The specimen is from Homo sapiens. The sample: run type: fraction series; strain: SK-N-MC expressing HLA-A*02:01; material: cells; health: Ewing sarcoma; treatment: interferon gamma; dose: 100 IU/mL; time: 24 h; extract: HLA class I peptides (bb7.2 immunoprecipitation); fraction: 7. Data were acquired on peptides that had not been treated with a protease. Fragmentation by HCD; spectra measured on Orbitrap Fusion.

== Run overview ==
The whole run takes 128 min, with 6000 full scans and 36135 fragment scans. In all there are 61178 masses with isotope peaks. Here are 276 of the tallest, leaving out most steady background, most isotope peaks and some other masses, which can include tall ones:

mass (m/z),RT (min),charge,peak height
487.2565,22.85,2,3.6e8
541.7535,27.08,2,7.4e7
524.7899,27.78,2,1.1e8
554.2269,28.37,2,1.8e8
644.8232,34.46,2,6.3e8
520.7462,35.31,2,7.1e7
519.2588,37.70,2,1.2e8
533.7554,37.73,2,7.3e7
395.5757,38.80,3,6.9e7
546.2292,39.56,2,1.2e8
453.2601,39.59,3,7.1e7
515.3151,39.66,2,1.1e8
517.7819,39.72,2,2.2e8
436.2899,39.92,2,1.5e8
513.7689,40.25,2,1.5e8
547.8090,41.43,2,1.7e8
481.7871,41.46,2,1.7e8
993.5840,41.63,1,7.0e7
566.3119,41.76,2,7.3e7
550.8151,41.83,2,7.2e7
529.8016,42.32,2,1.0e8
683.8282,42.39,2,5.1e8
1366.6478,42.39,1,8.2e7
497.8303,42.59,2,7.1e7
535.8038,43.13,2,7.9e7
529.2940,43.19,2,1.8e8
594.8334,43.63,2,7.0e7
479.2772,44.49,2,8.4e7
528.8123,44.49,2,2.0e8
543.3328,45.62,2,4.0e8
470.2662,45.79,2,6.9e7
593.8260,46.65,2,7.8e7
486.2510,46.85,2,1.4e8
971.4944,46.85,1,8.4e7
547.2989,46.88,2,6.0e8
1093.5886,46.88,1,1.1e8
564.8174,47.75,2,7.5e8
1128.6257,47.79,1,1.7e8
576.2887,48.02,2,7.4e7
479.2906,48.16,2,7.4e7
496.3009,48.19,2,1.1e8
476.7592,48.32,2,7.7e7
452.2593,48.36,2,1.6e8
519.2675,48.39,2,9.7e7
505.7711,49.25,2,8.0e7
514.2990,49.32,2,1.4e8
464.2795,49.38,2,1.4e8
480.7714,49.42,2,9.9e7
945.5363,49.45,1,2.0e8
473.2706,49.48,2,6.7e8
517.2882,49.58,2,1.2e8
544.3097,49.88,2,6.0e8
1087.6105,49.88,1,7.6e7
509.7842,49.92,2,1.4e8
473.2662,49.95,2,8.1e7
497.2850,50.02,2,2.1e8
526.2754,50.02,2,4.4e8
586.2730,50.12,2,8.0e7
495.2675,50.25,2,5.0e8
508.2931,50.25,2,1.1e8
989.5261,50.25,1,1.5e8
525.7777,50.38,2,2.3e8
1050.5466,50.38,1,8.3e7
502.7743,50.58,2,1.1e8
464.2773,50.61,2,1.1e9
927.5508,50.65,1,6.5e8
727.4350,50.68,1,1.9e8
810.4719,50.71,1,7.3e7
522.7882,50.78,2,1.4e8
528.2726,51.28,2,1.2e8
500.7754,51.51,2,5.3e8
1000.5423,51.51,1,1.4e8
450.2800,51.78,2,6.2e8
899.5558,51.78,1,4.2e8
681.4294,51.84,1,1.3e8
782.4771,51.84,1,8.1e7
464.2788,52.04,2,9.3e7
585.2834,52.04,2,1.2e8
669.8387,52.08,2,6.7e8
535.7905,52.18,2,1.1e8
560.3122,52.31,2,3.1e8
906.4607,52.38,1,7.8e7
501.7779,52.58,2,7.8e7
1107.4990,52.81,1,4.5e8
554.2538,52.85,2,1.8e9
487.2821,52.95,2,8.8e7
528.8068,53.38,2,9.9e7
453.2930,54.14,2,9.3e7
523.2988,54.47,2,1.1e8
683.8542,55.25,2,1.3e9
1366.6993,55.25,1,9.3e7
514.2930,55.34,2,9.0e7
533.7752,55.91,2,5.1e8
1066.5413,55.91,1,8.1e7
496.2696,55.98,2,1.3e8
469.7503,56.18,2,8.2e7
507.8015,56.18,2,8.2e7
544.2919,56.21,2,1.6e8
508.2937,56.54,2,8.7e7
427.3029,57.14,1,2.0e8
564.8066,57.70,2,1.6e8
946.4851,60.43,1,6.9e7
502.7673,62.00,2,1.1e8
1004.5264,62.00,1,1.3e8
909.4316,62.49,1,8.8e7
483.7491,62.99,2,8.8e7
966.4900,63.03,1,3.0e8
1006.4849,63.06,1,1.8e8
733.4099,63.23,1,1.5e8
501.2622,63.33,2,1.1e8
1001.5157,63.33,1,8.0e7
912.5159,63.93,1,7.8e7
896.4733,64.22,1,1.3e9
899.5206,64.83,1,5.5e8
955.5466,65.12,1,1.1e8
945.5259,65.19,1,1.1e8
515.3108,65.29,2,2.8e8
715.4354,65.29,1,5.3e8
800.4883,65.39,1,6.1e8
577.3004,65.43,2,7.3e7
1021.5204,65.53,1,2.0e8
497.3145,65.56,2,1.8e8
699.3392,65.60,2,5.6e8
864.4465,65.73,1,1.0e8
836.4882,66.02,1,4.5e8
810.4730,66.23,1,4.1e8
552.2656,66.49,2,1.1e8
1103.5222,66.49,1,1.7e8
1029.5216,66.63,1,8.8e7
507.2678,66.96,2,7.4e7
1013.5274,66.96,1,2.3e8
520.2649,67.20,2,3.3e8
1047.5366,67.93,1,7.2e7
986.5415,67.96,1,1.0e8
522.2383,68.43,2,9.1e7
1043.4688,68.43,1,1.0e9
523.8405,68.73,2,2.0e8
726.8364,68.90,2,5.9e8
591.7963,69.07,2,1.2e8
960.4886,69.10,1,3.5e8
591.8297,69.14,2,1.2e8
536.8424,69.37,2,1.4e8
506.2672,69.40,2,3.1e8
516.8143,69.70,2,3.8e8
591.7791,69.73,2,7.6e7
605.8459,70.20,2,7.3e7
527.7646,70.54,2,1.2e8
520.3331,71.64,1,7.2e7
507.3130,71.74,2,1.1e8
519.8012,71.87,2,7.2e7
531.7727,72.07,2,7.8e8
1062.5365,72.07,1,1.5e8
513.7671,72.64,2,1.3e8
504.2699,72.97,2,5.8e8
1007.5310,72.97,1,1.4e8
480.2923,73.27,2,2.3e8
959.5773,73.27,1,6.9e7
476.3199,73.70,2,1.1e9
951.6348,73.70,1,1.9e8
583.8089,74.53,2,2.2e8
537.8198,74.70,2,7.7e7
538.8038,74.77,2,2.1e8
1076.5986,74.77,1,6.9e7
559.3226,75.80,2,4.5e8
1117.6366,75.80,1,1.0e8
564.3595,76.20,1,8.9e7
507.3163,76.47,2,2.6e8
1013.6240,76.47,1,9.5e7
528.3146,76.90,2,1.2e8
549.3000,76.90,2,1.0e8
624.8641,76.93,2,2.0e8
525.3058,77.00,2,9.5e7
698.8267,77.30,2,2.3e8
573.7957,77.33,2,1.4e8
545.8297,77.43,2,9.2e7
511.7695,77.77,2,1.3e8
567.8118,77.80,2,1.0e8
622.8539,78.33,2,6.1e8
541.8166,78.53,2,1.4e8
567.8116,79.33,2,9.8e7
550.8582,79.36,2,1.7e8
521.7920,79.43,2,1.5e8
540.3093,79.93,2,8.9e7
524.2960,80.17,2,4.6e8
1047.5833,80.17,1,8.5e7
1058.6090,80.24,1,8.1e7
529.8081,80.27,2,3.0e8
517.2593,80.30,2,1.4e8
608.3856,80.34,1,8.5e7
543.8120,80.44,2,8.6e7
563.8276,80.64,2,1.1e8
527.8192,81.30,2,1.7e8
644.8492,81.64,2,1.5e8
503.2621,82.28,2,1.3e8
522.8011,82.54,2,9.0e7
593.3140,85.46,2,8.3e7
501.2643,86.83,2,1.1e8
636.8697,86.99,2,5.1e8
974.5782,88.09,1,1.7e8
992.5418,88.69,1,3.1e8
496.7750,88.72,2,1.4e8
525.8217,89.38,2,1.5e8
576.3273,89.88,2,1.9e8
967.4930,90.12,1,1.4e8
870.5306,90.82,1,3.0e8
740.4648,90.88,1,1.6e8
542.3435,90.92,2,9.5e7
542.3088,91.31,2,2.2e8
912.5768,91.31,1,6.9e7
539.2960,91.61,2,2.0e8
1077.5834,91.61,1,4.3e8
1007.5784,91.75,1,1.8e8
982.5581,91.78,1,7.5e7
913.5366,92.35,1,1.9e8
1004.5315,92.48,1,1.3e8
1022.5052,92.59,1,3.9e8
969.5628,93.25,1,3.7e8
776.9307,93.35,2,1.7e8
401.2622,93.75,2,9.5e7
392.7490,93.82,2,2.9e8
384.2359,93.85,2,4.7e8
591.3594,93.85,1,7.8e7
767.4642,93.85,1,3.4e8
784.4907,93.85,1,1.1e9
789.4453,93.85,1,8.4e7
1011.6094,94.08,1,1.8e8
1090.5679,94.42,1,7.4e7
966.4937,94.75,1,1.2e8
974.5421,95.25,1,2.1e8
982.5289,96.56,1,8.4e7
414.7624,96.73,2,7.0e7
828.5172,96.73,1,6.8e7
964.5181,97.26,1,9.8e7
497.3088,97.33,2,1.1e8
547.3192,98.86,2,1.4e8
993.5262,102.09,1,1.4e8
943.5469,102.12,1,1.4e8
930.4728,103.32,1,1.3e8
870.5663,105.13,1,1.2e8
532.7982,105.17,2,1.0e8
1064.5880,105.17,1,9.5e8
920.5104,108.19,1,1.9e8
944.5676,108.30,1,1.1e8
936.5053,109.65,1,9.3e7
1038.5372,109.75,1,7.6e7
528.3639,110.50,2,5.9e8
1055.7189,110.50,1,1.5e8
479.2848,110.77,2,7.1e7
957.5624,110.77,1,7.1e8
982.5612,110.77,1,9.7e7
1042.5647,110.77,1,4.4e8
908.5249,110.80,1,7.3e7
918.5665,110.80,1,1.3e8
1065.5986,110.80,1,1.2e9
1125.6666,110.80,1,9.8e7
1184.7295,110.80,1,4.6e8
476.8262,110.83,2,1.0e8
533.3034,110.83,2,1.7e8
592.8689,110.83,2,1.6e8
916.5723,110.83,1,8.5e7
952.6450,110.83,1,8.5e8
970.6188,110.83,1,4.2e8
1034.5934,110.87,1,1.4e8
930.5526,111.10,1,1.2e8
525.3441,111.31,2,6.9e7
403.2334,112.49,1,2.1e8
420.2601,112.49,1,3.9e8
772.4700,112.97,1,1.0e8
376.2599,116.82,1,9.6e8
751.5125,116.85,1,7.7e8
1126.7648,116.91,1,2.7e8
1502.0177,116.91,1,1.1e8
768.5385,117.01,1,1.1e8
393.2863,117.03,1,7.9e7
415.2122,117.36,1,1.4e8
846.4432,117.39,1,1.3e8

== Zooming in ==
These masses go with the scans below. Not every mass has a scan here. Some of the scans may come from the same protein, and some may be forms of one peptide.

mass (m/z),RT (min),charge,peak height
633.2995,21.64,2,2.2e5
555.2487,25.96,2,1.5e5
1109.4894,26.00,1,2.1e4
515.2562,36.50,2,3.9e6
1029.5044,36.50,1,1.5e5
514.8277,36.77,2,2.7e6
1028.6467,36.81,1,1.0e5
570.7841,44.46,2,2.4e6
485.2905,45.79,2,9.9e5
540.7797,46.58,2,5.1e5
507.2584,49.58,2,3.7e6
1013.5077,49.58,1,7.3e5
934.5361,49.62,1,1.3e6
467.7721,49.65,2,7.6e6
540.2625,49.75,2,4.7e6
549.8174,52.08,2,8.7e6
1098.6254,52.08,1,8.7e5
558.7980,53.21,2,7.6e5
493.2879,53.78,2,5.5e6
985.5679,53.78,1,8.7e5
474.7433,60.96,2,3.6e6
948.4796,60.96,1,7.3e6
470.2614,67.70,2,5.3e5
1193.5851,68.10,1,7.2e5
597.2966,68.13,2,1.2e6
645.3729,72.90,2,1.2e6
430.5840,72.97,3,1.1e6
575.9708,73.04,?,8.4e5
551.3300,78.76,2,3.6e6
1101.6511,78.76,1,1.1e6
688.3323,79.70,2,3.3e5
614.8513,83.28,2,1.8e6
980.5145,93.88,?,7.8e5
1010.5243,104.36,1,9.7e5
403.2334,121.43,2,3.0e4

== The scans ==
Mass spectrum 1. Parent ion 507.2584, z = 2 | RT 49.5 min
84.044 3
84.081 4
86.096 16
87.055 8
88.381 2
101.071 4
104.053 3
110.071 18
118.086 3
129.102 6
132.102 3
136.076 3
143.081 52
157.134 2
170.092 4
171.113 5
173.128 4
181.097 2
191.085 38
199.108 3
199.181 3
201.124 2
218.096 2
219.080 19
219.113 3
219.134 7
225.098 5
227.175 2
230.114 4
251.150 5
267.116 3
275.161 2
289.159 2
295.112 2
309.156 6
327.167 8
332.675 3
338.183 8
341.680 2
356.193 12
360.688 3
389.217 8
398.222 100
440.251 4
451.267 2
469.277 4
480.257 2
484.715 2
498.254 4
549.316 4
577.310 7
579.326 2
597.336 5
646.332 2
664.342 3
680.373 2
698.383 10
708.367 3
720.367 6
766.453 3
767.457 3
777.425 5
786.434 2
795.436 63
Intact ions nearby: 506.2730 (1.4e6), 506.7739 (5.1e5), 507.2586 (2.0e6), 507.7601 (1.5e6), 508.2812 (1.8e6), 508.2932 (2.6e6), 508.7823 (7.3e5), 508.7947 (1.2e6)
Annotation: 132.102 y1, 219.134 y2, 356.193 y3, 469.277 y4, 597.336 y5, 698.383 y6, 795.436 y7, 398.222 y7++, 219.080 b2, 201.124 y2-H2O, 338.183 y3-H2O, 451.267 y4-H2O, 579.326 y5-H2O, 680.373 y6-H2O, 777.425 y7-H2O, 389.217 y7-H2O++, 191.085 a2, 498.254 precursor-H2O++, 171.113 internal PT-CO, 181.097 internal PT-H2O, 199.108 internal PT, 225.098 internal HS, 230.114 internal TQ, 251.150 internal LH, 309.156 internal PTQ-H2O, 327.167 internal PTQ, 440.251 internal PTQL, 480.257 internal TQLH, 577.310 internal PTQLH, 664.342 internal PTQLHS, 84.044 immonium Q-NH3, 86.096 immonium L/I, 101.071 immonium Q, 104.053 immonium M, 110.071 immonium H
Peptide call: SMPTQLHSL
Confidence: 99%
Source protein: GDNF-inducible zinc finger protein 1 (GZF1, Q9H116)

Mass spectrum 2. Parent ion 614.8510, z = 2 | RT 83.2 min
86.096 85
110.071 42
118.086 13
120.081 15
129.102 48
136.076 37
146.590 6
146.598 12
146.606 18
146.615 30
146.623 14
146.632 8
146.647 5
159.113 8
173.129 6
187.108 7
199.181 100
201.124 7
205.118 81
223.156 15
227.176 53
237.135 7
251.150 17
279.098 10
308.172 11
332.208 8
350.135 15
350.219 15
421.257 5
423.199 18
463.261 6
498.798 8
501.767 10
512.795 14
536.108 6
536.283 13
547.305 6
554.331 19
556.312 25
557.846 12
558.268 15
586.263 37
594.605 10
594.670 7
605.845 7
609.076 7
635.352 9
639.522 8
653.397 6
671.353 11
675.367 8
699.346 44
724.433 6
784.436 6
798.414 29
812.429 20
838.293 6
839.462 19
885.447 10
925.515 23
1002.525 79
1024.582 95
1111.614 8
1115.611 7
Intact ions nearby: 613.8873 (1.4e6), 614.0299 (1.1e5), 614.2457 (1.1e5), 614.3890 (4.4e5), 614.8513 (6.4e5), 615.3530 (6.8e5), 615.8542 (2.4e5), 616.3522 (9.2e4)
Annotation: 118.086 y1, 205.118 y2, 554.331 y5, 653.397 y6, 724.433 y7, 839.462 y8, 1002.525 y9, 501.767 y9++, 1115.611 y10, 227.176 b2, 675.367 b6, 812.429 b7, 925.515 b8, 463.261 b8++, 1024.582 b9, 512.795 b9++, 1111.614 b10, 556.312 b10++, 187.108 y2-H2O, 547.305 b10-H2O++, 199.181 a2, 784.436 a7, 605.845 precursor-H2O++, 223.156 internal HI-CO, 237.135 internal VH, 251.150 internal HI, 279.098 internal YD, 308.172 internal AVH, 350.135 internal YDA, 350.219 internal VHI, 421.257 internal AVHI, 423.199 internal DAVH, 86.096 immonium L/I, 110.071 immonium H, 136.076 immonium Y
Peptide call: LLYDAVHIVSV
Confidence: 99%
Source protein: Glutamate receptor ionotropic, kainate 3 (GRIK3, Q13003)

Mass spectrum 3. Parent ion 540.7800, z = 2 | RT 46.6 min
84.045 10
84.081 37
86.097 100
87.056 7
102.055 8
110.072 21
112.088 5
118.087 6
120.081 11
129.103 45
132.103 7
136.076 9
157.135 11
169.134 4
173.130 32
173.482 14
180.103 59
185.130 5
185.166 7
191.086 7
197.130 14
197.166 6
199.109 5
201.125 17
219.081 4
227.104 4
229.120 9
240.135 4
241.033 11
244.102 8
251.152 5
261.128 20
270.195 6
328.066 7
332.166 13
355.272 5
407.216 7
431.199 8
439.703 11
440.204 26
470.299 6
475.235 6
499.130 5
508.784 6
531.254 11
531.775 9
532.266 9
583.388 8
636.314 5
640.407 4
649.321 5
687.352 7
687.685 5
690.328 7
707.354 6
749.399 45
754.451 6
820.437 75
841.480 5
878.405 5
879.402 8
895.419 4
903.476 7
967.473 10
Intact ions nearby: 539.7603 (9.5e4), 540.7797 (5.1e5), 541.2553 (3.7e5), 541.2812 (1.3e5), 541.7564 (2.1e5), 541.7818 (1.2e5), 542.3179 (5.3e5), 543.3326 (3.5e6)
Annotation: 132.103 y1, 749.399 y6, 820.437 y7, 967.473 y8, 261.128 b2, 332.166 b3, 475.235 b8++, 229.120 y2-NH3, 903.476 y8-CH4SO, 197.130 b2-CH4SO, 508.784 precursor-CH4SO++, 531.775 precursor-H2O++, 532.266 precursor-NH3++, 86.097 immonium L/I, 87.056 immonium N, 112.088 immonium R-NH3, 136.076 immonium Y
Peptide call: IM[+15.9949]APSRYNI
Confidence: 98%
Source protein: Glutamate receptor ionotropic, kainate 3 (GRIK3, Q13003)

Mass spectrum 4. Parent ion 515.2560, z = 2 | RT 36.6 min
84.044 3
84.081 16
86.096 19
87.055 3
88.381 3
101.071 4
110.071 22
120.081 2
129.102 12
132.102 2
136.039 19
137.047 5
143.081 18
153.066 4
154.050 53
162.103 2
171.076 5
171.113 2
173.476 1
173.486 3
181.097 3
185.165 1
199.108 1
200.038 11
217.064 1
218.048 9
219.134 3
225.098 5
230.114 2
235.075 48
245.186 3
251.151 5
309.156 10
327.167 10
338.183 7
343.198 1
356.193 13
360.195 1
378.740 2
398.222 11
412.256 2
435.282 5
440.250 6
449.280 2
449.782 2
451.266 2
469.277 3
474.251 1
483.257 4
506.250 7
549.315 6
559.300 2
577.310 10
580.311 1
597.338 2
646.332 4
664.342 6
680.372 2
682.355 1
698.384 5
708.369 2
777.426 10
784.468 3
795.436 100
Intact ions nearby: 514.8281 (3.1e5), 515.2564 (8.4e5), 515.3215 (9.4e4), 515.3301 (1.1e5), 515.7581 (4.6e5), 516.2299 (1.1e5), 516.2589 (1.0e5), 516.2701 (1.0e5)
Against scan 1, this peptide measures about 16.00 Da heavier. Shared peaks include that scan's y1, y2, y3, y4, y5, y6, y7 and y7++. Shifted by that mass: that scan's b2 to 235.075.
Annotation: 132.102 y1, 219.134 y2, 356.193 y3, 469.277 y4, 597.338 y5, 698.384 y6, 795.436 y7, 398.222 y7++, 235.075 b2, 338.183 y3-H2O, 451.266 y4-H2O, 580.311 y5-NH3, 680.372 y6-H2O, 777.426 y7-H2O, 171.076 b2-CH4SO, 217.064 b2-H2O, 483.257 precursor-CH4SO++, 506.250 precursor-H2O++, 171.113 internal PT-CO, 181.097 internal PT-H2O, 199.108 internal PT, 225.098 internal HS, 230.114 internal TQ, 251.151 internal LH, 309.156 internal PTQ-H2O, 327.167 internal PTQ, 343.198 internal TQL, 440.250 internal PTQL, 577.310 internal PTQLH, 664.342 internal PTQLHS, 84.044 immonium Q-NH3, 86.096 immonium L/I, 101.071 immonium Q, 110.071 immonium H
Peptide call: SM[+15.9949]PTQLHSL
Confidence: 99%
Source protein: GDNF-inducible zinc finger protein 1 (GZF1, Q9H116)

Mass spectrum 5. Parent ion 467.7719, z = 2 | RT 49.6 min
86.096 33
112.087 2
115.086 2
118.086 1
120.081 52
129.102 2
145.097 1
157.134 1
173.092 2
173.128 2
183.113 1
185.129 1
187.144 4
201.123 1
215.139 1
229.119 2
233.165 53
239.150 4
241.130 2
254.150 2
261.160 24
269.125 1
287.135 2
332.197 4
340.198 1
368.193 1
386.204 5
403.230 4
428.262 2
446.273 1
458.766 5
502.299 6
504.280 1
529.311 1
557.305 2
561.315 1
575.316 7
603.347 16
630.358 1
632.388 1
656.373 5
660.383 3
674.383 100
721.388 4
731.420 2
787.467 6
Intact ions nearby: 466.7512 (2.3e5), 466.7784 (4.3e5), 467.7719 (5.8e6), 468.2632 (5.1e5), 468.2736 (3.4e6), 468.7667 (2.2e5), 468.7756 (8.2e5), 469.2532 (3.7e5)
Annotation: 118.086 y1, 403.230 y3, 502.299 y4, 603.347 y5, 674.383 y6, 787.467 y7, 261.160 b2, 332.197 b3, 229.119 y2-H2O, 386.204 y3-NH3, 656.373 y6-H2O, 233.165 a2, 458.766 precursor-H2O++, 145.097 internal AT-CO, 157.134 internal IA-CO, 173.092 internal AT, 173.128 internal TV-CO, 183.113 internal TV-H2O, 185.129 internal IA, 201.123 internal TV, 428.262 internal ATVR, 86.096 immonium L/I, 112.087 immonium R-NH3, 120.081 immonium F
Peptide call: FIATVREV
Confidence: 99%
Source protein: High mobility group protein 20A (HMG20A, Q9NP66)

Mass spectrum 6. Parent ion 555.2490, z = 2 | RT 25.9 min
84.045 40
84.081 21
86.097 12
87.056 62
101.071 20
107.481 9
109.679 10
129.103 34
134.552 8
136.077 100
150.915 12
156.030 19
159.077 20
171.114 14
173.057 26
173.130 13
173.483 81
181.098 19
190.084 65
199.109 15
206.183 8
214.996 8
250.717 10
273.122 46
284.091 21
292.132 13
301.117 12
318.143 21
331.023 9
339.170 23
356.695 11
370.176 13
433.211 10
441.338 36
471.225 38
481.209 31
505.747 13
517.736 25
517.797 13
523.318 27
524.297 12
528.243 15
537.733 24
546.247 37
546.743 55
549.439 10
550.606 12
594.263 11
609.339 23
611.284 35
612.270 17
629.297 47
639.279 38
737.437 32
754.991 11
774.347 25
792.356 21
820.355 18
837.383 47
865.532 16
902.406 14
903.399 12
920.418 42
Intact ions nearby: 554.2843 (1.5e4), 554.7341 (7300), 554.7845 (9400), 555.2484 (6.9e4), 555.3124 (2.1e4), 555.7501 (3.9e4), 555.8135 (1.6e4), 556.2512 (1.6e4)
Annotation: 190.084 y2, 318.143 y3, 481.209 y4, 639.279 y6, 837.383 y8, 159.077 b2, 273.122 b3, 370.176 b4, 471.225 b5, 528.243 b6, 629.297 b7, 792.356 b8, 920.418 b9, 173.057 y2-NH3, 301.117 y3-NH3, 820.355 y8-NH3, 611.284 b7-H2O, 612.270 b7-NH3, 774.347 b8-H2O, 902.406 b9-H2O, 903.399 b9-NH3, 546.247 precursor-H2O++, 546.743 precursor-NH3++, 171.114 internal PT-CO, 181.098 internal PT-H2O, 199.109 internal PT, 292.132 internal YQ, 84.045 immonium Q-NH3, 87.056 immonium N, 101.071 immonium Q, 136.077 immonium Y
Peptide call: TGNPTGTYQNG
Confidence: 99%
Source protein: Probable ATP-dependent RNA helicase DDX5 (DDX5, P17844)

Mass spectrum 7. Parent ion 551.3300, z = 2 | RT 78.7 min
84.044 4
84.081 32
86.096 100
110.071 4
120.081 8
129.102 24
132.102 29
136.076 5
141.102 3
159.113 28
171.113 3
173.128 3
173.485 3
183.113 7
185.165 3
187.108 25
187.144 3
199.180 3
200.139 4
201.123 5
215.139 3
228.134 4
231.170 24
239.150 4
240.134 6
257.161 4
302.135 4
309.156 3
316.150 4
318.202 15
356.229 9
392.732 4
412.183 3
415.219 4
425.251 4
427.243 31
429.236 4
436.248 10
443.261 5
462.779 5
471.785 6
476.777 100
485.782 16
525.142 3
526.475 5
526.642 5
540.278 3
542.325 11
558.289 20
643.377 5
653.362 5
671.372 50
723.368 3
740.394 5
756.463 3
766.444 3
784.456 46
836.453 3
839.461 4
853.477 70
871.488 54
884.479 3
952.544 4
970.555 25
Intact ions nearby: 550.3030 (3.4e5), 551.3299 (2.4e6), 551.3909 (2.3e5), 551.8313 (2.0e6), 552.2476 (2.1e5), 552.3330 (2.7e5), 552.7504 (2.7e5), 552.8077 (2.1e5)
Annotation: 132.102 y1, 231.170 y2, 318.202 y3, 257.161 b2, 356.229 b3, 443.261 b4, 558.289 b5, 671.372 b6, 784.456 b7, 392.732 b7++, 871.488 b8, 436.248 b8++, 970.555 b9, 485.782 b9++, 239.150 b2-H2O, 240.134 b2-NH3, 425.251 b4-H2O, 540.278 b5-H2O, 653.362 b6-H2O, 766.444 b7-H2O, 853.477 b8-H2O, 427.243 b8-H2O++, 952.544 b9-H2O, 476.777 b9-H2O++, 643.377 a6, 756.463 a7, 542.325 precursor-H2O++, 159.113 internal VS-CO, 173.128 internal IS-CO, 183.113 internal IS-H2O, 187.108 internal VS, 200.139 internal QV-CO, 201.123 internal IS, 228.134 internal QV, 302.135 internal VSD, 316.150 internal SDL, 415.219 internal VSDL, 429.236 internal SDLI, 84.044 immonium Q-NH3, 84.081 immonium K-NH3, 86.096 immonium L/I
Peptide call: KQVSDLISVL
Confidence: 99%
Source protein: Probable ATP-dependent RNA helicase DDX5 (DDX5, P17844)

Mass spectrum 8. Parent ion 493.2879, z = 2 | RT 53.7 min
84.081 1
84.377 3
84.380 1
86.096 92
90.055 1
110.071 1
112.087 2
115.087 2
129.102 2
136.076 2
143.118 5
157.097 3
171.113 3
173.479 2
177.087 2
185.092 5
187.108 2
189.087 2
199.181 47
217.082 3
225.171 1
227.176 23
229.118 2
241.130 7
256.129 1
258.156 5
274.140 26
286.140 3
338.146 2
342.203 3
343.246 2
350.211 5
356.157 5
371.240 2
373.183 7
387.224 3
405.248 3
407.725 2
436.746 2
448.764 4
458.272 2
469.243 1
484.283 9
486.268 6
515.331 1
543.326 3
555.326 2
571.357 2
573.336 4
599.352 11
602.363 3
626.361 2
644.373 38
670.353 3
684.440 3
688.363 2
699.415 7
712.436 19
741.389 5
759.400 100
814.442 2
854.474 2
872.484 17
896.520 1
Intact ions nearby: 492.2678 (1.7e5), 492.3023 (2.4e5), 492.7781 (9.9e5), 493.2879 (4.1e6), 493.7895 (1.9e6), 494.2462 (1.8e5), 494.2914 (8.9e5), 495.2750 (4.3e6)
Annotation: 90.055 y1, 177.087 y2, 274.140 y3, 387.224 y4, 543.326 y5, 644.373 y6, 759.400 y7, 872.484 y8, 436.746 y8++, 227.176 b2, 342.203 b3, 599.352 b5, 712.436 b6, 405.248 b7++, 896.520 b8, 448.764 b8++, 256.129 y3-H2O, 626.361 y6-H2O, 741.389 y7-H2O, 854.474 y8-H2O, 199.181 a2, 571.357 a5, 684.440 a6, 484.283 precursor-H2O++, 157.097 internal PS-CO, 185.092 internal PS, 189.087 internal DT-CO, 217.082 internal DT, 229.118 internal LD, 258.156 internal TR, 371.240 internal TRI, 373.183 internal DTR, 486.268 internal LDTR, 86.096 immonium L/I, 112.087 immonium R-NH3
Peptide call: LLDTRIPSA
Confidence: 99%
Source protein: THAP domain-containing protein 8 (THAP8, Q8NA92)

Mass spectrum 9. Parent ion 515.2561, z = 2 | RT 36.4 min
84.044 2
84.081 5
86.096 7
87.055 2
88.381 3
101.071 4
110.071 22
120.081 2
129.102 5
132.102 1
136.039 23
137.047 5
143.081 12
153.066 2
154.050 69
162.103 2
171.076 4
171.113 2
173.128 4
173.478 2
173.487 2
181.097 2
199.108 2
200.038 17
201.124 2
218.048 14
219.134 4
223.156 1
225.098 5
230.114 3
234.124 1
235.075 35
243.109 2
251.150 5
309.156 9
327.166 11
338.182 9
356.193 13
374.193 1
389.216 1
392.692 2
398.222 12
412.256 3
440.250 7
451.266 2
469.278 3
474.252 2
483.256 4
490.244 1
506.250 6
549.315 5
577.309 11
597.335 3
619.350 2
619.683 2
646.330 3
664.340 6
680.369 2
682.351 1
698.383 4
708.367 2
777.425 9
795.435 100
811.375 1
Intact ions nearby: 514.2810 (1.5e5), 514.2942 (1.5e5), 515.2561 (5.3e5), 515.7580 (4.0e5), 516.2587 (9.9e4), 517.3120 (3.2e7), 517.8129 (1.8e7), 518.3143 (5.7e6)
The same precursor as scan 4 and at about the same time. The peaks in common include scan 4's y1, y2, y3, y4, y5, y6, y7 and y7++.
Annotation: 132.102 y1, 219.134 y2, 356.193 y3, 469.278 y4, 597.335 y5, 698.383 y6, 795.435 y7, 398.222 y7++, 235.075 b2, 811.375 b7, 201.124 y2-H2O, 338.182 y3-H2O, 451.266 y4-H2O, 680.369 y6-H2O, 777.425 y7-H2O, 389.216 y7-H2O++, 171.076 b2-CH4SO, 483.256 precursor-CH4SO++, 506.250 precursor-H2O++, 171.113 internal PT-CO, 181.097 internal PT-H2O, 199.108 internal PT, 223.156 internal LH-CO, 225.098 internal HS, 230.114 internal TQ, 251.150 internal LH, 309.156 internal PTQ-H2O, 327.166 internal PTQ, 440.250 internal PTQL, 577.309 internal PTQLH, 664.340 internal PTQLHS, 84.044 immonium Q-NH3, 86.096 immonium L/I, 101.071 immonium Q, 110.071 immonium H
Peptide call: SM[+15.9949]PTQLHSL
Confidence: 99%
Source protein: GDNF-inducible zinc finger protein 1 (GZF1, Q9H116)

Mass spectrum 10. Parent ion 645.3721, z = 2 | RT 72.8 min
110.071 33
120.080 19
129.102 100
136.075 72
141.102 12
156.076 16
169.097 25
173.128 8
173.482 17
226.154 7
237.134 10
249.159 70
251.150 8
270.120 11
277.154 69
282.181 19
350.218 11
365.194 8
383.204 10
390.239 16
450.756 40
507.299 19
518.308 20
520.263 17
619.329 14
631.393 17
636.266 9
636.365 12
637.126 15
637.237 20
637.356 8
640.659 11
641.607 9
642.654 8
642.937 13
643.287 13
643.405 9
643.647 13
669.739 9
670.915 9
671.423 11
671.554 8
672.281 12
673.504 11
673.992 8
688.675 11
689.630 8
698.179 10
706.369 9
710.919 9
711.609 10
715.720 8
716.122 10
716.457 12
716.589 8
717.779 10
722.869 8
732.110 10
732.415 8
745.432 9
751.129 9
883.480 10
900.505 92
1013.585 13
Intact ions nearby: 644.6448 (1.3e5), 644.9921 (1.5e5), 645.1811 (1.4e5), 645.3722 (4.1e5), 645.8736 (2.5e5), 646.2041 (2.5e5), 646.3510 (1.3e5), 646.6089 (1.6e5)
Annotation: 156.076 y1, 270.120 y2, 383.204 y3, 520.263 y4, 619.329 y5, 732.415 y6, 900.505 y8, 450.756 y8++, 1013.585 y9, 507.299 y9++, 277.154 b2, 390.239 b3, 365.194 y3-H2O, 883.480 y8-NH3, 249.159 a2, 636.365 precursor-H2O++, 141.102 internal PA-CO, 169.097 internal PA, 237.134 internal VH, 251.150 internal HI, 282.181 internal LPA, 350.218 internal IVH, 518.308 internal PAIVH, 631.393 internal PAIVHI, 110.071 immonium H, 136.075 immonium Y
Peptide call: YLLPAIVHINH
Confidence: 99%
Source protein: Probable ATP-dependent RNA helicase DDX5 (DDX5, P17844) (or a close relative)

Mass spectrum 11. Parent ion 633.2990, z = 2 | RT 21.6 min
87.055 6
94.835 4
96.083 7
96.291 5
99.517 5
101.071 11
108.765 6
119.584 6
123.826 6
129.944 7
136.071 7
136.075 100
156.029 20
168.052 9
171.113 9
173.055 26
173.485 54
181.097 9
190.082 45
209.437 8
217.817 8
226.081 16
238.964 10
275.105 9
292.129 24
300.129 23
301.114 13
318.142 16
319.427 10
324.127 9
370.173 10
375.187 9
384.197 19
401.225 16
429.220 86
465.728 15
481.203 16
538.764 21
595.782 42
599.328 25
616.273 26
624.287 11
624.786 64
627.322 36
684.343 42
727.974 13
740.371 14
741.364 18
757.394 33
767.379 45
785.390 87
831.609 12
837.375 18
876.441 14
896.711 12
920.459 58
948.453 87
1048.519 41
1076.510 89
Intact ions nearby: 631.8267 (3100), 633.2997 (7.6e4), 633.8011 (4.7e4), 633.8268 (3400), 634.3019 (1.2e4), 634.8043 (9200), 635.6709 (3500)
Relative to scan 6, this peptide measures about 156.10 Da heavier. Shared peaks include that scan's y2, y3, y4 and y8. Moved by the same mass: that scan's b3 to 429.220 (b4 here), b5 to 627.322 (b6 here), b6 to 684.343 (b7 here), b7 to 785.390 (b8 here), b8 to 948.453 (b9 here).
Annotation: 190.082 y2, 318.142 y3, 481.203 y4, 837.375 y8, 429.220 b4, 627.322 b6, 684.343 b7, 785.390 b8, 948.453 b9, 1076.510 b10, 538.764 b10++, 595.782 b11++, 173.055 y2-NH3, 300.129 y3-H2O, 301.114 y3-NH3, 767.379 b8-H2O, 384.197 b8-H2O++, 465.728 b9-H2O++, 401.225 a4, 599.328 a6, 757.394 a8, 920.459 a9, 1048.519 a10, 624.287 precursor-H2O++, 624.786 precursor-NH3++, 292.129 internal YQ, 370.173 internal TGNP, 87.055 immonium N, 101.071 immonium Q, 136.075 immonium Y
Peptide call: RTGNPTGTYQNG
Confidence: 99%
Source protein: Probable ATP-dependent RNA helicase DDX5 (DDX5, P17844)

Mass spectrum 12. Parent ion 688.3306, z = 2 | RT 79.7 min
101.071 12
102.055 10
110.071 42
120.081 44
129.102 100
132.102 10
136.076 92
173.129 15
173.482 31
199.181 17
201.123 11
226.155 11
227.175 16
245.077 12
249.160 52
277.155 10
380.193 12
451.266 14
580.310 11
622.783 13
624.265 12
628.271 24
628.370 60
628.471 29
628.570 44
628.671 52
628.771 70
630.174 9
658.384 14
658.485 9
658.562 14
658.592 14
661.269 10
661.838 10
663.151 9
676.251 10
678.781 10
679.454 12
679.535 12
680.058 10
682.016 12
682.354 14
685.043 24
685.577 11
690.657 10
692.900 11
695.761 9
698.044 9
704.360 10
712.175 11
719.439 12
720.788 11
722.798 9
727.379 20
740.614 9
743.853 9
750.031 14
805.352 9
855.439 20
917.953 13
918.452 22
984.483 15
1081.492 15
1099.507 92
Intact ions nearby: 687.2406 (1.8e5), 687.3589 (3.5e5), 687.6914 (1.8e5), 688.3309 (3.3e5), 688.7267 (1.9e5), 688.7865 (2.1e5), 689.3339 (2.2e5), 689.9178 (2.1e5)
Annotation: 132.102 y1, 451.266 y3, 580.310 y4, 727.379 y5, 855.439 y6, 984.483 y7, 1099.507 y8, 277.155 b2, 1081.492 b8, 622.783 b9++, 249.160 a2, 101.071 immonium Q, 102.055 immonium E, 120.081 immonium F, 136.076 immonium Y
Peptide call: YIDEQFERYL
Confidence: 99%
Source protein: Septin-2 (SEPTIN2, Q15019)

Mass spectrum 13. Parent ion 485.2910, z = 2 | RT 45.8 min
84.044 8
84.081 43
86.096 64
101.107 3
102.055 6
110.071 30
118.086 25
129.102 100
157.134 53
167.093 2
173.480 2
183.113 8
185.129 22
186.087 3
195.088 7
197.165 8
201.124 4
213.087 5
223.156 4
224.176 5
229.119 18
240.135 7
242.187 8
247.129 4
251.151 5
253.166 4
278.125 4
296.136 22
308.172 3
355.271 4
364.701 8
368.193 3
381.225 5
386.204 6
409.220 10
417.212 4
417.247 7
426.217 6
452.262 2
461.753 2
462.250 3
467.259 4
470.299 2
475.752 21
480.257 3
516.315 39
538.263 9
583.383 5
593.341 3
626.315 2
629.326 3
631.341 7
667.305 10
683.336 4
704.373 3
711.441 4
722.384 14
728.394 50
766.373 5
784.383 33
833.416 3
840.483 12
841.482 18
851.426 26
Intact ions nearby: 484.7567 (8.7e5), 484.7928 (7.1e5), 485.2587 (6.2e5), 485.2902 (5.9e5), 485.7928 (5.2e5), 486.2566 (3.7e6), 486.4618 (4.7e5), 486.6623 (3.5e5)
Annotation: 118.086 y1, 247.129 y2, 516.315 y4, 631.341 y5, 728.394 y6, 364.701 y6++, 841.482 y7, 242.187 b2, 229.119 y2-H2O, 386.204 y3-NH3, 224.176 b2-H2O, 101.107 a1, 84.044 immonium E-H2O, 84.081 immonium K-NH3, 86.096 immonium L/I, 102.055 immonium E
Peptide call: KLPDIREV
Confidence: 98%
Source protein: DNA polymerase alpha subunit B (POLA2, Q14181)
Further peaks fit a co-eluting peptide: ALTGHLEEV (2+, m/z 484.76): 185.129 b2, 480.257 b5, 593.341 b6, 626.315 y5, 683.336 y6, 722.384 b7, 784.383 y7, 851.426 b8

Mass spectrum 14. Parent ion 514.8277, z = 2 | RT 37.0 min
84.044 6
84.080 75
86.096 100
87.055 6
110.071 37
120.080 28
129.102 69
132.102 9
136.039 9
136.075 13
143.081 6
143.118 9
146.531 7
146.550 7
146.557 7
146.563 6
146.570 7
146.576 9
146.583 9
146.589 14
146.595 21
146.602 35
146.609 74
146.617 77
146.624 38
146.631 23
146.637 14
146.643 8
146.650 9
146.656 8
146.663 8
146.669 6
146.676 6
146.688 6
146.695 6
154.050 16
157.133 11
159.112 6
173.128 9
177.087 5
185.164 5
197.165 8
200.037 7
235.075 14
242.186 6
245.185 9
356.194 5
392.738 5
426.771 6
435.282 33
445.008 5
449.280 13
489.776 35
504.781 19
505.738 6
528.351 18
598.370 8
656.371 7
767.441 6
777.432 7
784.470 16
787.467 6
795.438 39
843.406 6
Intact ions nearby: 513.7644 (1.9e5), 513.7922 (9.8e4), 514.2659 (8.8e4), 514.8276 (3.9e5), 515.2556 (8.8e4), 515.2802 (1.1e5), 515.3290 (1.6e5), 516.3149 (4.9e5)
Annotation: 132.102 y1, 245.185 y2, 787.467 y7, 242.186 b2, 598.370 b5, 784.470 b7, 392.738 b7++, 449.280 b8++, 767.441 b7-NH3, 84.080 immonium K-NH3, 86.096 immonium L/I, 87.055 immonium N
Peptide call: KLNNKSVIL
Confidence: 85%
Lower-ranked matches: KLEERKLL 10%
The fragments do not clearly separate these candidates.
Source protein: DNA polymerase alpha subunit B (POLA2, Q14181)

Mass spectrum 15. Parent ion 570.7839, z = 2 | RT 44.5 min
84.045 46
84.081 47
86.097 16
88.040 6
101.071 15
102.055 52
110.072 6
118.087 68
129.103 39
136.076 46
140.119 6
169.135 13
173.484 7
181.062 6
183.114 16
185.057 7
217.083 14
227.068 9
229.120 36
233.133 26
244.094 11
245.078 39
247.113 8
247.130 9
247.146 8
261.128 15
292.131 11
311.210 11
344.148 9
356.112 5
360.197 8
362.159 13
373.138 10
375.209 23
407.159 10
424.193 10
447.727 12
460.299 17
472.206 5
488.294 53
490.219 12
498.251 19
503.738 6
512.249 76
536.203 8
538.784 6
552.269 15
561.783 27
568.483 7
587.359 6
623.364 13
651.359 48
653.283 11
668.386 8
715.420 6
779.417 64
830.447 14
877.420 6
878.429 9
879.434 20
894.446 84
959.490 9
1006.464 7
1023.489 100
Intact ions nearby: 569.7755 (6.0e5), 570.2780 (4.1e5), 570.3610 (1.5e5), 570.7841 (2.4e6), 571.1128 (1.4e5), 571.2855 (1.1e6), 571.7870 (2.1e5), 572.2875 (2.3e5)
Annotation: 118.087 y1, 247.130 y2, 362.159 y3, 490.219 y4, 653.283 y5, 375.209 b3, 488.294 b4, 651.359 b5, 779.417 b6, 894.446 b7, 447.727 b7++, 1023.489 b8, 512.249 b8++, 229.120 y2-H2O, 344.148 y3-H2O, 472.206 y4-H2O, 311.210 b3-CH4SO, 587.359 b5-CH4SO, 715.420 b6-CH4SO, 830.447 b7-CH4SO, 877.420 b7-NH3, 959.490 b8-CH4SO, 1006.464 b8-NH3, 503.738 b8-NH3++, 460.299 a4, 623.364 a5, 561.783 precursor-H2O++, 217.083 internal DE-CO, 227.068 internal DE-H2O, 233.133 internal M[+15.9949]I-CO, 244.094 internal QD, 245.078 internal DE, 247.113 internal VM[+15.9949], 261.128 internal M[+15.9949]I, 292.131 internal YQ, 360.197 internal VM[+15.9949]I, 373.138 internal QDE, 407.159 internal YQD, 424.193 internal M[+15.9949]IY, 536.203 internal YQDE, 84.045 immonium E-H2O, 84.081 immonium K-NH3, 86.097 immonium L/I, 88.040 immonium D, 101.071 immonium Q, 102.055 immonium E, 136.076 immonium Y
Peptide call: KVM[+15.9949]IYQDEV
Confidence: 99%
Source protein: Caveolae-associated protein 1 (CAVIN1, Q6NZI2)

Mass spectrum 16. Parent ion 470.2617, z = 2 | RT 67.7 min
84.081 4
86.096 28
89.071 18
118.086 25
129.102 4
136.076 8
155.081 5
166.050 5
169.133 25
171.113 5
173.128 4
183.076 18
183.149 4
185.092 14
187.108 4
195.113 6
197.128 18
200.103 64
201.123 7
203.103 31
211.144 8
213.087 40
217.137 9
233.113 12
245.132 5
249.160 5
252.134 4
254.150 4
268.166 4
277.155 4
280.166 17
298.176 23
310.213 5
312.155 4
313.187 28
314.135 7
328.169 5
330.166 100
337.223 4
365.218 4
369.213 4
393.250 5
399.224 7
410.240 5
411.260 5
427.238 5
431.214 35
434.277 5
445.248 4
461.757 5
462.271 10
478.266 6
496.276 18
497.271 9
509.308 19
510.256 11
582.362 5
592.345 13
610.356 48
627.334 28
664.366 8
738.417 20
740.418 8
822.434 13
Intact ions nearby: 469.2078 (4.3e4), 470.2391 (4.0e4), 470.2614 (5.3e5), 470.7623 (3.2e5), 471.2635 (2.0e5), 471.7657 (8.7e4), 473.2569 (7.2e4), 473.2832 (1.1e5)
Annotation: 118.086 y1, 233.113 y2, 330.166 y3, 431.214 y4, 627.334 y6, 740.418 y7, 200.103 b2, 313.187 b3, 410.240 b4, 509.308 b5, 610.356 b6, 822.434 b8, 312.155 y3-H2O, 183.076 b2-NH3, 592.345 b6-H2O, 582.362 a6, 169.133 internal PV-CO, 173.128 internal VT-CO, 183.149 internal LP-CO, 185.092 internal PD-CO, 197.128 internal PV, 201.123 internal VT, 211.144 internal LP, 213.087 internal PD, 280.166 internal PVT-H2O, 298.176 internal PVT, 310.213 internal LPV, 314.135 internal TPD, 411.260 internal LPVT, 510.256 internal PVTPD, 86.096 immonium L/I
Peptide call: AQLPVTPDV
Confidence: 99%
Source protein: DNA polymerase alpha subunit B (POLA2, Q14181)

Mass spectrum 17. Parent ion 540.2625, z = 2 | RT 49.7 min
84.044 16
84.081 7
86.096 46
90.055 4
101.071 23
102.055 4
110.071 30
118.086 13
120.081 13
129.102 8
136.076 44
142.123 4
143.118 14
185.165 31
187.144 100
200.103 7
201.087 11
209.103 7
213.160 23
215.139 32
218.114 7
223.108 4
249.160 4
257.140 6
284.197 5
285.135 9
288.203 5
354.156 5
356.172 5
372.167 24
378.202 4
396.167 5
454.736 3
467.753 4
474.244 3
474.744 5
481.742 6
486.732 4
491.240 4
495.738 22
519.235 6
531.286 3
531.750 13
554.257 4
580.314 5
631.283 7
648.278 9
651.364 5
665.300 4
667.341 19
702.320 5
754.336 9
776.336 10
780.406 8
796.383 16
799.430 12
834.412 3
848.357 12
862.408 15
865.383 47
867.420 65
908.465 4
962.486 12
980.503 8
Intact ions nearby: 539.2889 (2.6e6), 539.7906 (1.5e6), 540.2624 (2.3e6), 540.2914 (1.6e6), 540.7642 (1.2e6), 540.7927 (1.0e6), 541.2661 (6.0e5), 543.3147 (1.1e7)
Annotation: 90.055 y1, 218.114 y2, 631.283 y5, 702.320 y6, 865.383 y7, 215.139 b2, 378.202 b3, 862.408 b7, 495.738 b8++, 200.103 y2-H2O, 201.087 y2-NH3, 848.357 y7-NH3, 486.732 b8-H2O++, 187.144 a2, 834.412 a7, 531.750 precursor-NH3++, 209.103 internal AH, 257.140 internal HF-CO, 285.135 internal HF, 356.172 internal AHF, 372.167 internal YAH, 519.235 internal YAHF, 84.044 immonium E-H2O, 86.096 immonium L/I, 101.071 immonium Q, 102.055 immonium E, 110.071 immonium H, 120.081 immonium F, 136.076 immonium Y
Peptide call: TLYAHFEQA
Confidence: 99%
Source protein: Nucleoporin p54 (NUP54, Q7Z3B4)

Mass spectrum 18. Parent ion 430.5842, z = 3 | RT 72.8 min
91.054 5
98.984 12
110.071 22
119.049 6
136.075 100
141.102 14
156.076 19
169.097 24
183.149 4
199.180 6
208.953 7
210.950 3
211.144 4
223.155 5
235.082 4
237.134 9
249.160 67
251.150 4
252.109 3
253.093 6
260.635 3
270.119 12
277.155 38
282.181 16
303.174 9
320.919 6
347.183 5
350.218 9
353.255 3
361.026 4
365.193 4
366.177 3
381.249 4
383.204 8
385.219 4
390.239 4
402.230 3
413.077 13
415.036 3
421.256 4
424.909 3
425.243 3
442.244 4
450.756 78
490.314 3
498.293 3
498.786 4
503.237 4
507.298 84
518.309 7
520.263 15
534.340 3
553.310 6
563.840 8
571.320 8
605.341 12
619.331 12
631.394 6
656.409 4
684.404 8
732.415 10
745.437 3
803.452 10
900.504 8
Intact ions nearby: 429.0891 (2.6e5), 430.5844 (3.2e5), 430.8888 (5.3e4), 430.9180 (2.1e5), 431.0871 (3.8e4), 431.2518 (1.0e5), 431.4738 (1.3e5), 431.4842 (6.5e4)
Same neutral mass as scan 10, in a different charge state and at about the same time. The peaks in common include scan 10's y2, y3, y4, y5, y6, y8, y8++ and y9++.
Annotation: 156.076 y1, 270.119 y2, 383.204 y3, 520.263 y4, 260.635 y4++, 619.331 y5, 732.415 y6, 803.452 y7, 402.230 y7++, 900.504 y8, 450.756 y8++, 507.298 y9++, 563.840 y10++, 277.155 b2, 390.239 b3, 252.109 y2-H2O, 253.093 y2-NH3, 365.193 y3-H2O, 366.177 y3-NH3, 503.237 y4-NH3, 442.244 y8-NH3++, 498.786 y9-NH3++, 249.160 a2, 424.909 precursor-NH3+++, 141.102 internal PA-CO, 169.097 internal PA, 183.149 internal LP-CO, 211.144 internal LP, 223.155 internal HI-CO, 237.134 internal VH, 251.150 internal HI, 282.181 internal LPA, 350.218 internal IVH, 381.249 internal PAIV, 421.256 internal AIVH, 518.309 internal PAIVH, 631.394 internal PAIVHI, 110.071 immonium H, 136.075 immonium Y, 425.243 precursor-NH3+++ iso1
Peptide call: YLLPAIVHINH
Confidence: 99%
Source protein: Probable ATP-dependent RNA helicase DDX5 (DDX5, P17844) (or a close relative)

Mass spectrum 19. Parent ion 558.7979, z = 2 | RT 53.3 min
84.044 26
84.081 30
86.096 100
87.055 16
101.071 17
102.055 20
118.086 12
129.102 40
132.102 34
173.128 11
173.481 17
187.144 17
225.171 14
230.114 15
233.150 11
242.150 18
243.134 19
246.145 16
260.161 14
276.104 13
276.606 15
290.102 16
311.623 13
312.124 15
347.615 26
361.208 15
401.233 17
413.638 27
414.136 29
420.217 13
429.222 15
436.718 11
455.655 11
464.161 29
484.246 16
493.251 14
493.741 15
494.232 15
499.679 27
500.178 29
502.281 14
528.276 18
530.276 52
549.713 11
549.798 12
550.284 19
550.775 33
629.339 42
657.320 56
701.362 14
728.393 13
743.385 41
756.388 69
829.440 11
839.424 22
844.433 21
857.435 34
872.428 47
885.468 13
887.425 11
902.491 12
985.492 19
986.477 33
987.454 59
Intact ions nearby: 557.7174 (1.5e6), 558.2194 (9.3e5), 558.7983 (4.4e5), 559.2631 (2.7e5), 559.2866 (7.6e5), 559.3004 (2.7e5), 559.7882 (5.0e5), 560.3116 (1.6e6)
Annotation: 132.102 y1, 260.161 y2, 361.208 y3, 528.276 b4, 657.320 b5, 756.388 b6, 857.435 b7, 429.222 b7++, 985.492 b8, 493.251 b8++, 242.150 y2-H2O, 243.134 y2-NH3, 839.424 b7-H2O, 420.217 b7-H2O++, 484.246 b8-H2O++, 728.393 a6, 829.440 a7, 549.798 precursor-H2O++, 550.284 precursor-NH3++, 84.044 immonium E-H2O, 86.096 immonium L/I, 101.071 immonium Q, 102.055 immonium E
Peptide call: RLEEEVTQL
Confidence: 99%
Source protein: Protein FAM184A (FAM184A, Q8NB25)

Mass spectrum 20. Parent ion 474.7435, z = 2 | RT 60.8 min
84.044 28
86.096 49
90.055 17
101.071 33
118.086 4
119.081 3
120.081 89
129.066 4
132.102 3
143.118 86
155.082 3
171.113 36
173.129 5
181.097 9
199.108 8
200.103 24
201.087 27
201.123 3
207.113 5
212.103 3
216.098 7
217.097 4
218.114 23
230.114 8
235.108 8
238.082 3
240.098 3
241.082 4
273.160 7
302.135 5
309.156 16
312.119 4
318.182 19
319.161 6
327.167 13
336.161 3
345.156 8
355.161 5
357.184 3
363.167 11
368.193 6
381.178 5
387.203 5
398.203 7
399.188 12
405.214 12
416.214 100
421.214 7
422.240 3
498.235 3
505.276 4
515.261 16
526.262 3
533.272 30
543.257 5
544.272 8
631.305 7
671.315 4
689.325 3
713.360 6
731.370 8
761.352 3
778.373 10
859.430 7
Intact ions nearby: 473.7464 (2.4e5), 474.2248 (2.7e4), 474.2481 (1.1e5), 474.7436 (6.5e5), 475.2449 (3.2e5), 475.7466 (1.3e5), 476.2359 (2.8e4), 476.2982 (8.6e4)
Annotation: 90.055 y1, 218.114 y2, 319.161 y3, 416.214 y4, 544.272 y5, 631.305 y6, 778.373 y7, 171.113 b2, 318.182 b3, 405.214 b4, 533.272 b5, 731.370 b7, 859.430 b8, 200.103 y2-H2O, 201.087 y2-NH3, 302.135 y3-NH3, 398.203 y4-H2O, 399.188 y4-NH3, 526.262 y5-H2O, 761.352 y7-NH3, 387.203 b4-H2O, 515.261 b5-H2O, 713.360 b7-H2O, 143.118 a2, 505.276 a5, 181.097 internal PT-H2O, 199.108 internal PT, 207.113 internal FS-CO, 212.103 internal TQ-H2O, 216.098 internal SQ, 217.097 internal FS-H2O, 230.114 internal TQ, 235.108 internal FS, 309.156 internal QPT-H2O, 327.167 internal QPT, 345.156 internal FSQ-H2O, 363.167 internal FSQ, 84.044 immonium Q-NH3, 86.096 immonium L/I, 101.071 immonium Q, 120.081 immonium F
Peptide call: GLFSQPTQA
Confidence: 99%
Source protein: Nucleoporin p54 (NUP54, Q7Z3B4)

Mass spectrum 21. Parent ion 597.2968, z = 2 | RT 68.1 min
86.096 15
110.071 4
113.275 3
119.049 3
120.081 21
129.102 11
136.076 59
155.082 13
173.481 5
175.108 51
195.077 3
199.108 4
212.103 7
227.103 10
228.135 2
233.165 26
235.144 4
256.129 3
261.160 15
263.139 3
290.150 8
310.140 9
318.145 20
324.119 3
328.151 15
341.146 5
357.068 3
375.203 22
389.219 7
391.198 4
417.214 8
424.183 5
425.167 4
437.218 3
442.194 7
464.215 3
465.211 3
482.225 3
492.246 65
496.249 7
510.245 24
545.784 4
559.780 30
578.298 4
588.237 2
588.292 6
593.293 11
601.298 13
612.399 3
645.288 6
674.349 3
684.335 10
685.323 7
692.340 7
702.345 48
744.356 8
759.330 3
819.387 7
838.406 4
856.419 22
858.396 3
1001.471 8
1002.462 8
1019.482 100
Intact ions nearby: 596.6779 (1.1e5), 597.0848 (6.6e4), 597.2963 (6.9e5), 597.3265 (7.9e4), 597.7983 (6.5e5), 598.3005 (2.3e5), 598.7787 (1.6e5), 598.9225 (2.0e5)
Annotation: 175.108 y2, 492.246 y5, 593.293 y6, 819.387 y8, 261.160 b2, 375.203 b3, 601.298 b5, 702.345 b6, 856.419 b8, 1019.482 b9, 684.335 b6-H2O, 685.323 b6-NH3, 838.406 b8-H2O, 1001.471 b9-H2O, 1002.462 b9-NH3, 233.165 a2, 674.349 a6, 588.292 precursor-H2O++, 155.082 internal PG, 199.108 internal TP, 212.103 internal NP, 227.103 internal PE, 228.135 internal IN, 235.144 internal YV-CO, 256.129 internal TPG, 263.139 internal YV, 310.140 internal PET-H2O, 318.145 internal PGY, 328.151 internal PET, 341.146 internal NPE, 417.214 internal PGYV, 442.194 internal NPET, 482.225 internal PETPG, 645.288 internal PETPGY, 86.096 immonium L/I, 120.081 immonium F, 136.076 immonium Y
Peptide call: FINPETPGYVG
Confidence: 99%
Source protein: Septin-2 (SEPTIN2, Q15019)

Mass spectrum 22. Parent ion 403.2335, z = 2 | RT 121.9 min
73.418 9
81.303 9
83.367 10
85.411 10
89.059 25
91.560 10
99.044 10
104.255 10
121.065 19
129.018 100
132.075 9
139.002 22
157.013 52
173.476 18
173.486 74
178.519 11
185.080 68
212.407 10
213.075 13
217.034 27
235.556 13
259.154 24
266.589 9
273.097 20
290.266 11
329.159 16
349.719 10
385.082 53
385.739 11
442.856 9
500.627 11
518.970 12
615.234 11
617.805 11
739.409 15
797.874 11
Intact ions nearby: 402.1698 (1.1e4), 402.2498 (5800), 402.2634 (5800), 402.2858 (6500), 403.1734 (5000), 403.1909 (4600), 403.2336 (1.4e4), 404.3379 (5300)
Annotation: none made
Peptide call: no peptide assigned

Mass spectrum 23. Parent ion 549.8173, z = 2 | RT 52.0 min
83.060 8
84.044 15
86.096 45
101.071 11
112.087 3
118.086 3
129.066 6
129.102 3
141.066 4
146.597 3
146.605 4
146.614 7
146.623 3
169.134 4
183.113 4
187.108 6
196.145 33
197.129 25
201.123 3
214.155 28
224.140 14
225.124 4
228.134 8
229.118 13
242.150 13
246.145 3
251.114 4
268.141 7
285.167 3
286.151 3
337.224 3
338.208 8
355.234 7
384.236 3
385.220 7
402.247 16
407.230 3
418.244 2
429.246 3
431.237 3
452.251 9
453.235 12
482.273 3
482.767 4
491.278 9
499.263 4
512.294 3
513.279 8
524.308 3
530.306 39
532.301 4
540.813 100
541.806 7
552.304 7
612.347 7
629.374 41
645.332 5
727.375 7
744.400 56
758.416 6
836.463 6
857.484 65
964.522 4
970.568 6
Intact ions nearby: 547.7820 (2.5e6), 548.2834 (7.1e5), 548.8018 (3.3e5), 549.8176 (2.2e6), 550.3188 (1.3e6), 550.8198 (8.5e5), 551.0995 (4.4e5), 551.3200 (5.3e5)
Annotation: 118.086 y1, 246.145 y2, 402.247 y3, 530.306 y4, 629.374 y5, 744.400 y6, 857.484 y7, 429.246 y7++, 970.568 y8, 242.150 b2, 355.234 b3, 491.278 b8++, 228.134 y2-H2O, 229.118 y2-NH3, 384.236 y3-H2O, 385.220 y3-NH3, 512.294 y4-H2O, 513.279 y4-NH3, 612.347 y5-NH3, 727.375 y6-NH3, 224.140 b2-H2O, 225.124 b2-NH3, 337.224 b3-H2O, 338.208 b3-NH3, 452.251 b4-H2O, 453.235 b4-NH3, 552.304 b5-NH3, 836.463 b7-NH3, 418.244 b7-H2O++, 964.522 b8-NH3, 482.273 b8-H2O++, 482.767 b8-NH3++, 101.071 a1, 214.155 a2, 540.813 precursor-H2O++, 285.167 internal QR, 499.263 internal DVQR, 84.044 immonium Q-NH3, 86.096 immonium L/I, 112.087 immonium R-NH3
Peptide call: QLLDVQRQV
Confidence: 99%
Source protein: Centrosomal protein of 164 kDa (CEP164, Q9UPV0)

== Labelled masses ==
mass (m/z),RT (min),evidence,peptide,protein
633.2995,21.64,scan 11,RTGNPTGTYQNG,DDX5
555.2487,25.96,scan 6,TGNPTGTYQNG,DDX5
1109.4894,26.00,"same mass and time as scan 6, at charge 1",TGNPTGTYQNG,DDX5
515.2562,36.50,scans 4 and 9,SM[+15.9949]PTQLHSL,GZF1
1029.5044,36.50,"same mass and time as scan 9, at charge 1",SM[+15.9949]PTQLHSL,GZF1
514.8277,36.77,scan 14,KLNNKSVIL,POLA2
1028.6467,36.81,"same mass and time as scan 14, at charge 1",KLNNKSVIL,POLA2
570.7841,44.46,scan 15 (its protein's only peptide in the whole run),KVM[+15.9949]IYQDEV,CAVIN1 (rests on one peptide)
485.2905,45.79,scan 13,KLPDIREV,POLA2
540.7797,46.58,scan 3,IM[+15.9949]APSRYNI,GRIK3
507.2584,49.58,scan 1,SMPTQLHSL,GZF1
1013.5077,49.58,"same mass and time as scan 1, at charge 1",SMPTQLHSL,GZF1
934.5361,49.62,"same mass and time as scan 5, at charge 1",FIATVREV,HMG20A
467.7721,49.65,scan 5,FIATVREV,HMG20A
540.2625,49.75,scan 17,TLYAHFEQA,NUP54
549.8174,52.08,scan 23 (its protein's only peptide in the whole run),QLLDVQRQV,CEP164 (rests on one peptide)
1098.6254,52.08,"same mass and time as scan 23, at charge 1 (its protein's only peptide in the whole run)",QLLDVQRQV,CEP164 (rests on one peptide)
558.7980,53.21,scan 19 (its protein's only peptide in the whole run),RLEEEVTQL,FAM184A (rests on one peptide)
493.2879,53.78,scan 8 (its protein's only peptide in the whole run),LLDTRIPSA,THAP8 (rests on one peptide)
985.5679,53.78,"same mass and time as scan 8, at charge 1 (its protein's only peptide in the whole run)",LLDTRIPSA,THAP8 (rests on one peptide)
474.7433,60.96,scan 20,GLFSQPTQA,NUP54
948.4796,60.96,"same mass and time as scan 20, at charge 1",GLFSQPTQA,NUP54
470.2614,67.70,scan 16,AQLPVTPDV,POLA2
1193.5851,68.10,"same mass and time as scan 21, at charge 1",FINPETPGYVG,SEPTIN2
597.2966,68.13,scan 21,FINPETPGYVG,SEPTIN2
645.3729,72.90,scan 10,YLLPAIVHINH,DDX5 (or a close relative)
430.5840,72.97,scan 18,YLLPAIVHINH,DDX5 (or a close relative)
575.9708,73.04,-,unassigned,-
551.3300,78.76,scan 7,KQVSDLISVL,DDX5
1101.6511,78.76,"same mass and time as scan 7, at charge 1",KQVSDLISVL,DDX5
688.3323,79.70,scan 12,YIDEQFERYL,SEPTIN2
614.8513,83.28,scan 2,LLYDAVHIVSV,GRIK3
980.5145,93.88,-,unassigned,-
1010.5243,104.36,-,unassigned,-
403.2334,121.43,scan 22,unassigned,-

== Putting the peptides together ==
- Scans 2 and 3: 2 peptides of Glutamate receptor ionotropic, kainate 3 (GRIK3, Q13003). These scans cover residues 192-200 and 325-335 of its 919 residues.
- Scans 6, 7, 10, 11 and 18: 4 peptides of Probable ATP-dependent RNA helicase DDX5 (DDX5, P17844). These scans cover residues 148-158, 451-460 and 559-570 of its 614 residues. 1 of the peptides could also come from a close relative.
- Scans 12 and 21: 2 peptides of Septin-2 (SEPTIN2, Q15019). These scans cover residues 9-19 and 121-130 of its 361 residues.
- Scans 13, 14 and 16: 3 peptides of DNA polymerase alpha subunit B (POLA2, Q14181). These scans cover residues 212-219, 264-272 and 529-537 of its 598 residues.
- Scans 17 and 20: 2 peptides of Nucleoporin p54 (NUP54, Q7Z3B4). These scans cover residues 102-110 and 260-268 of its 507 residues.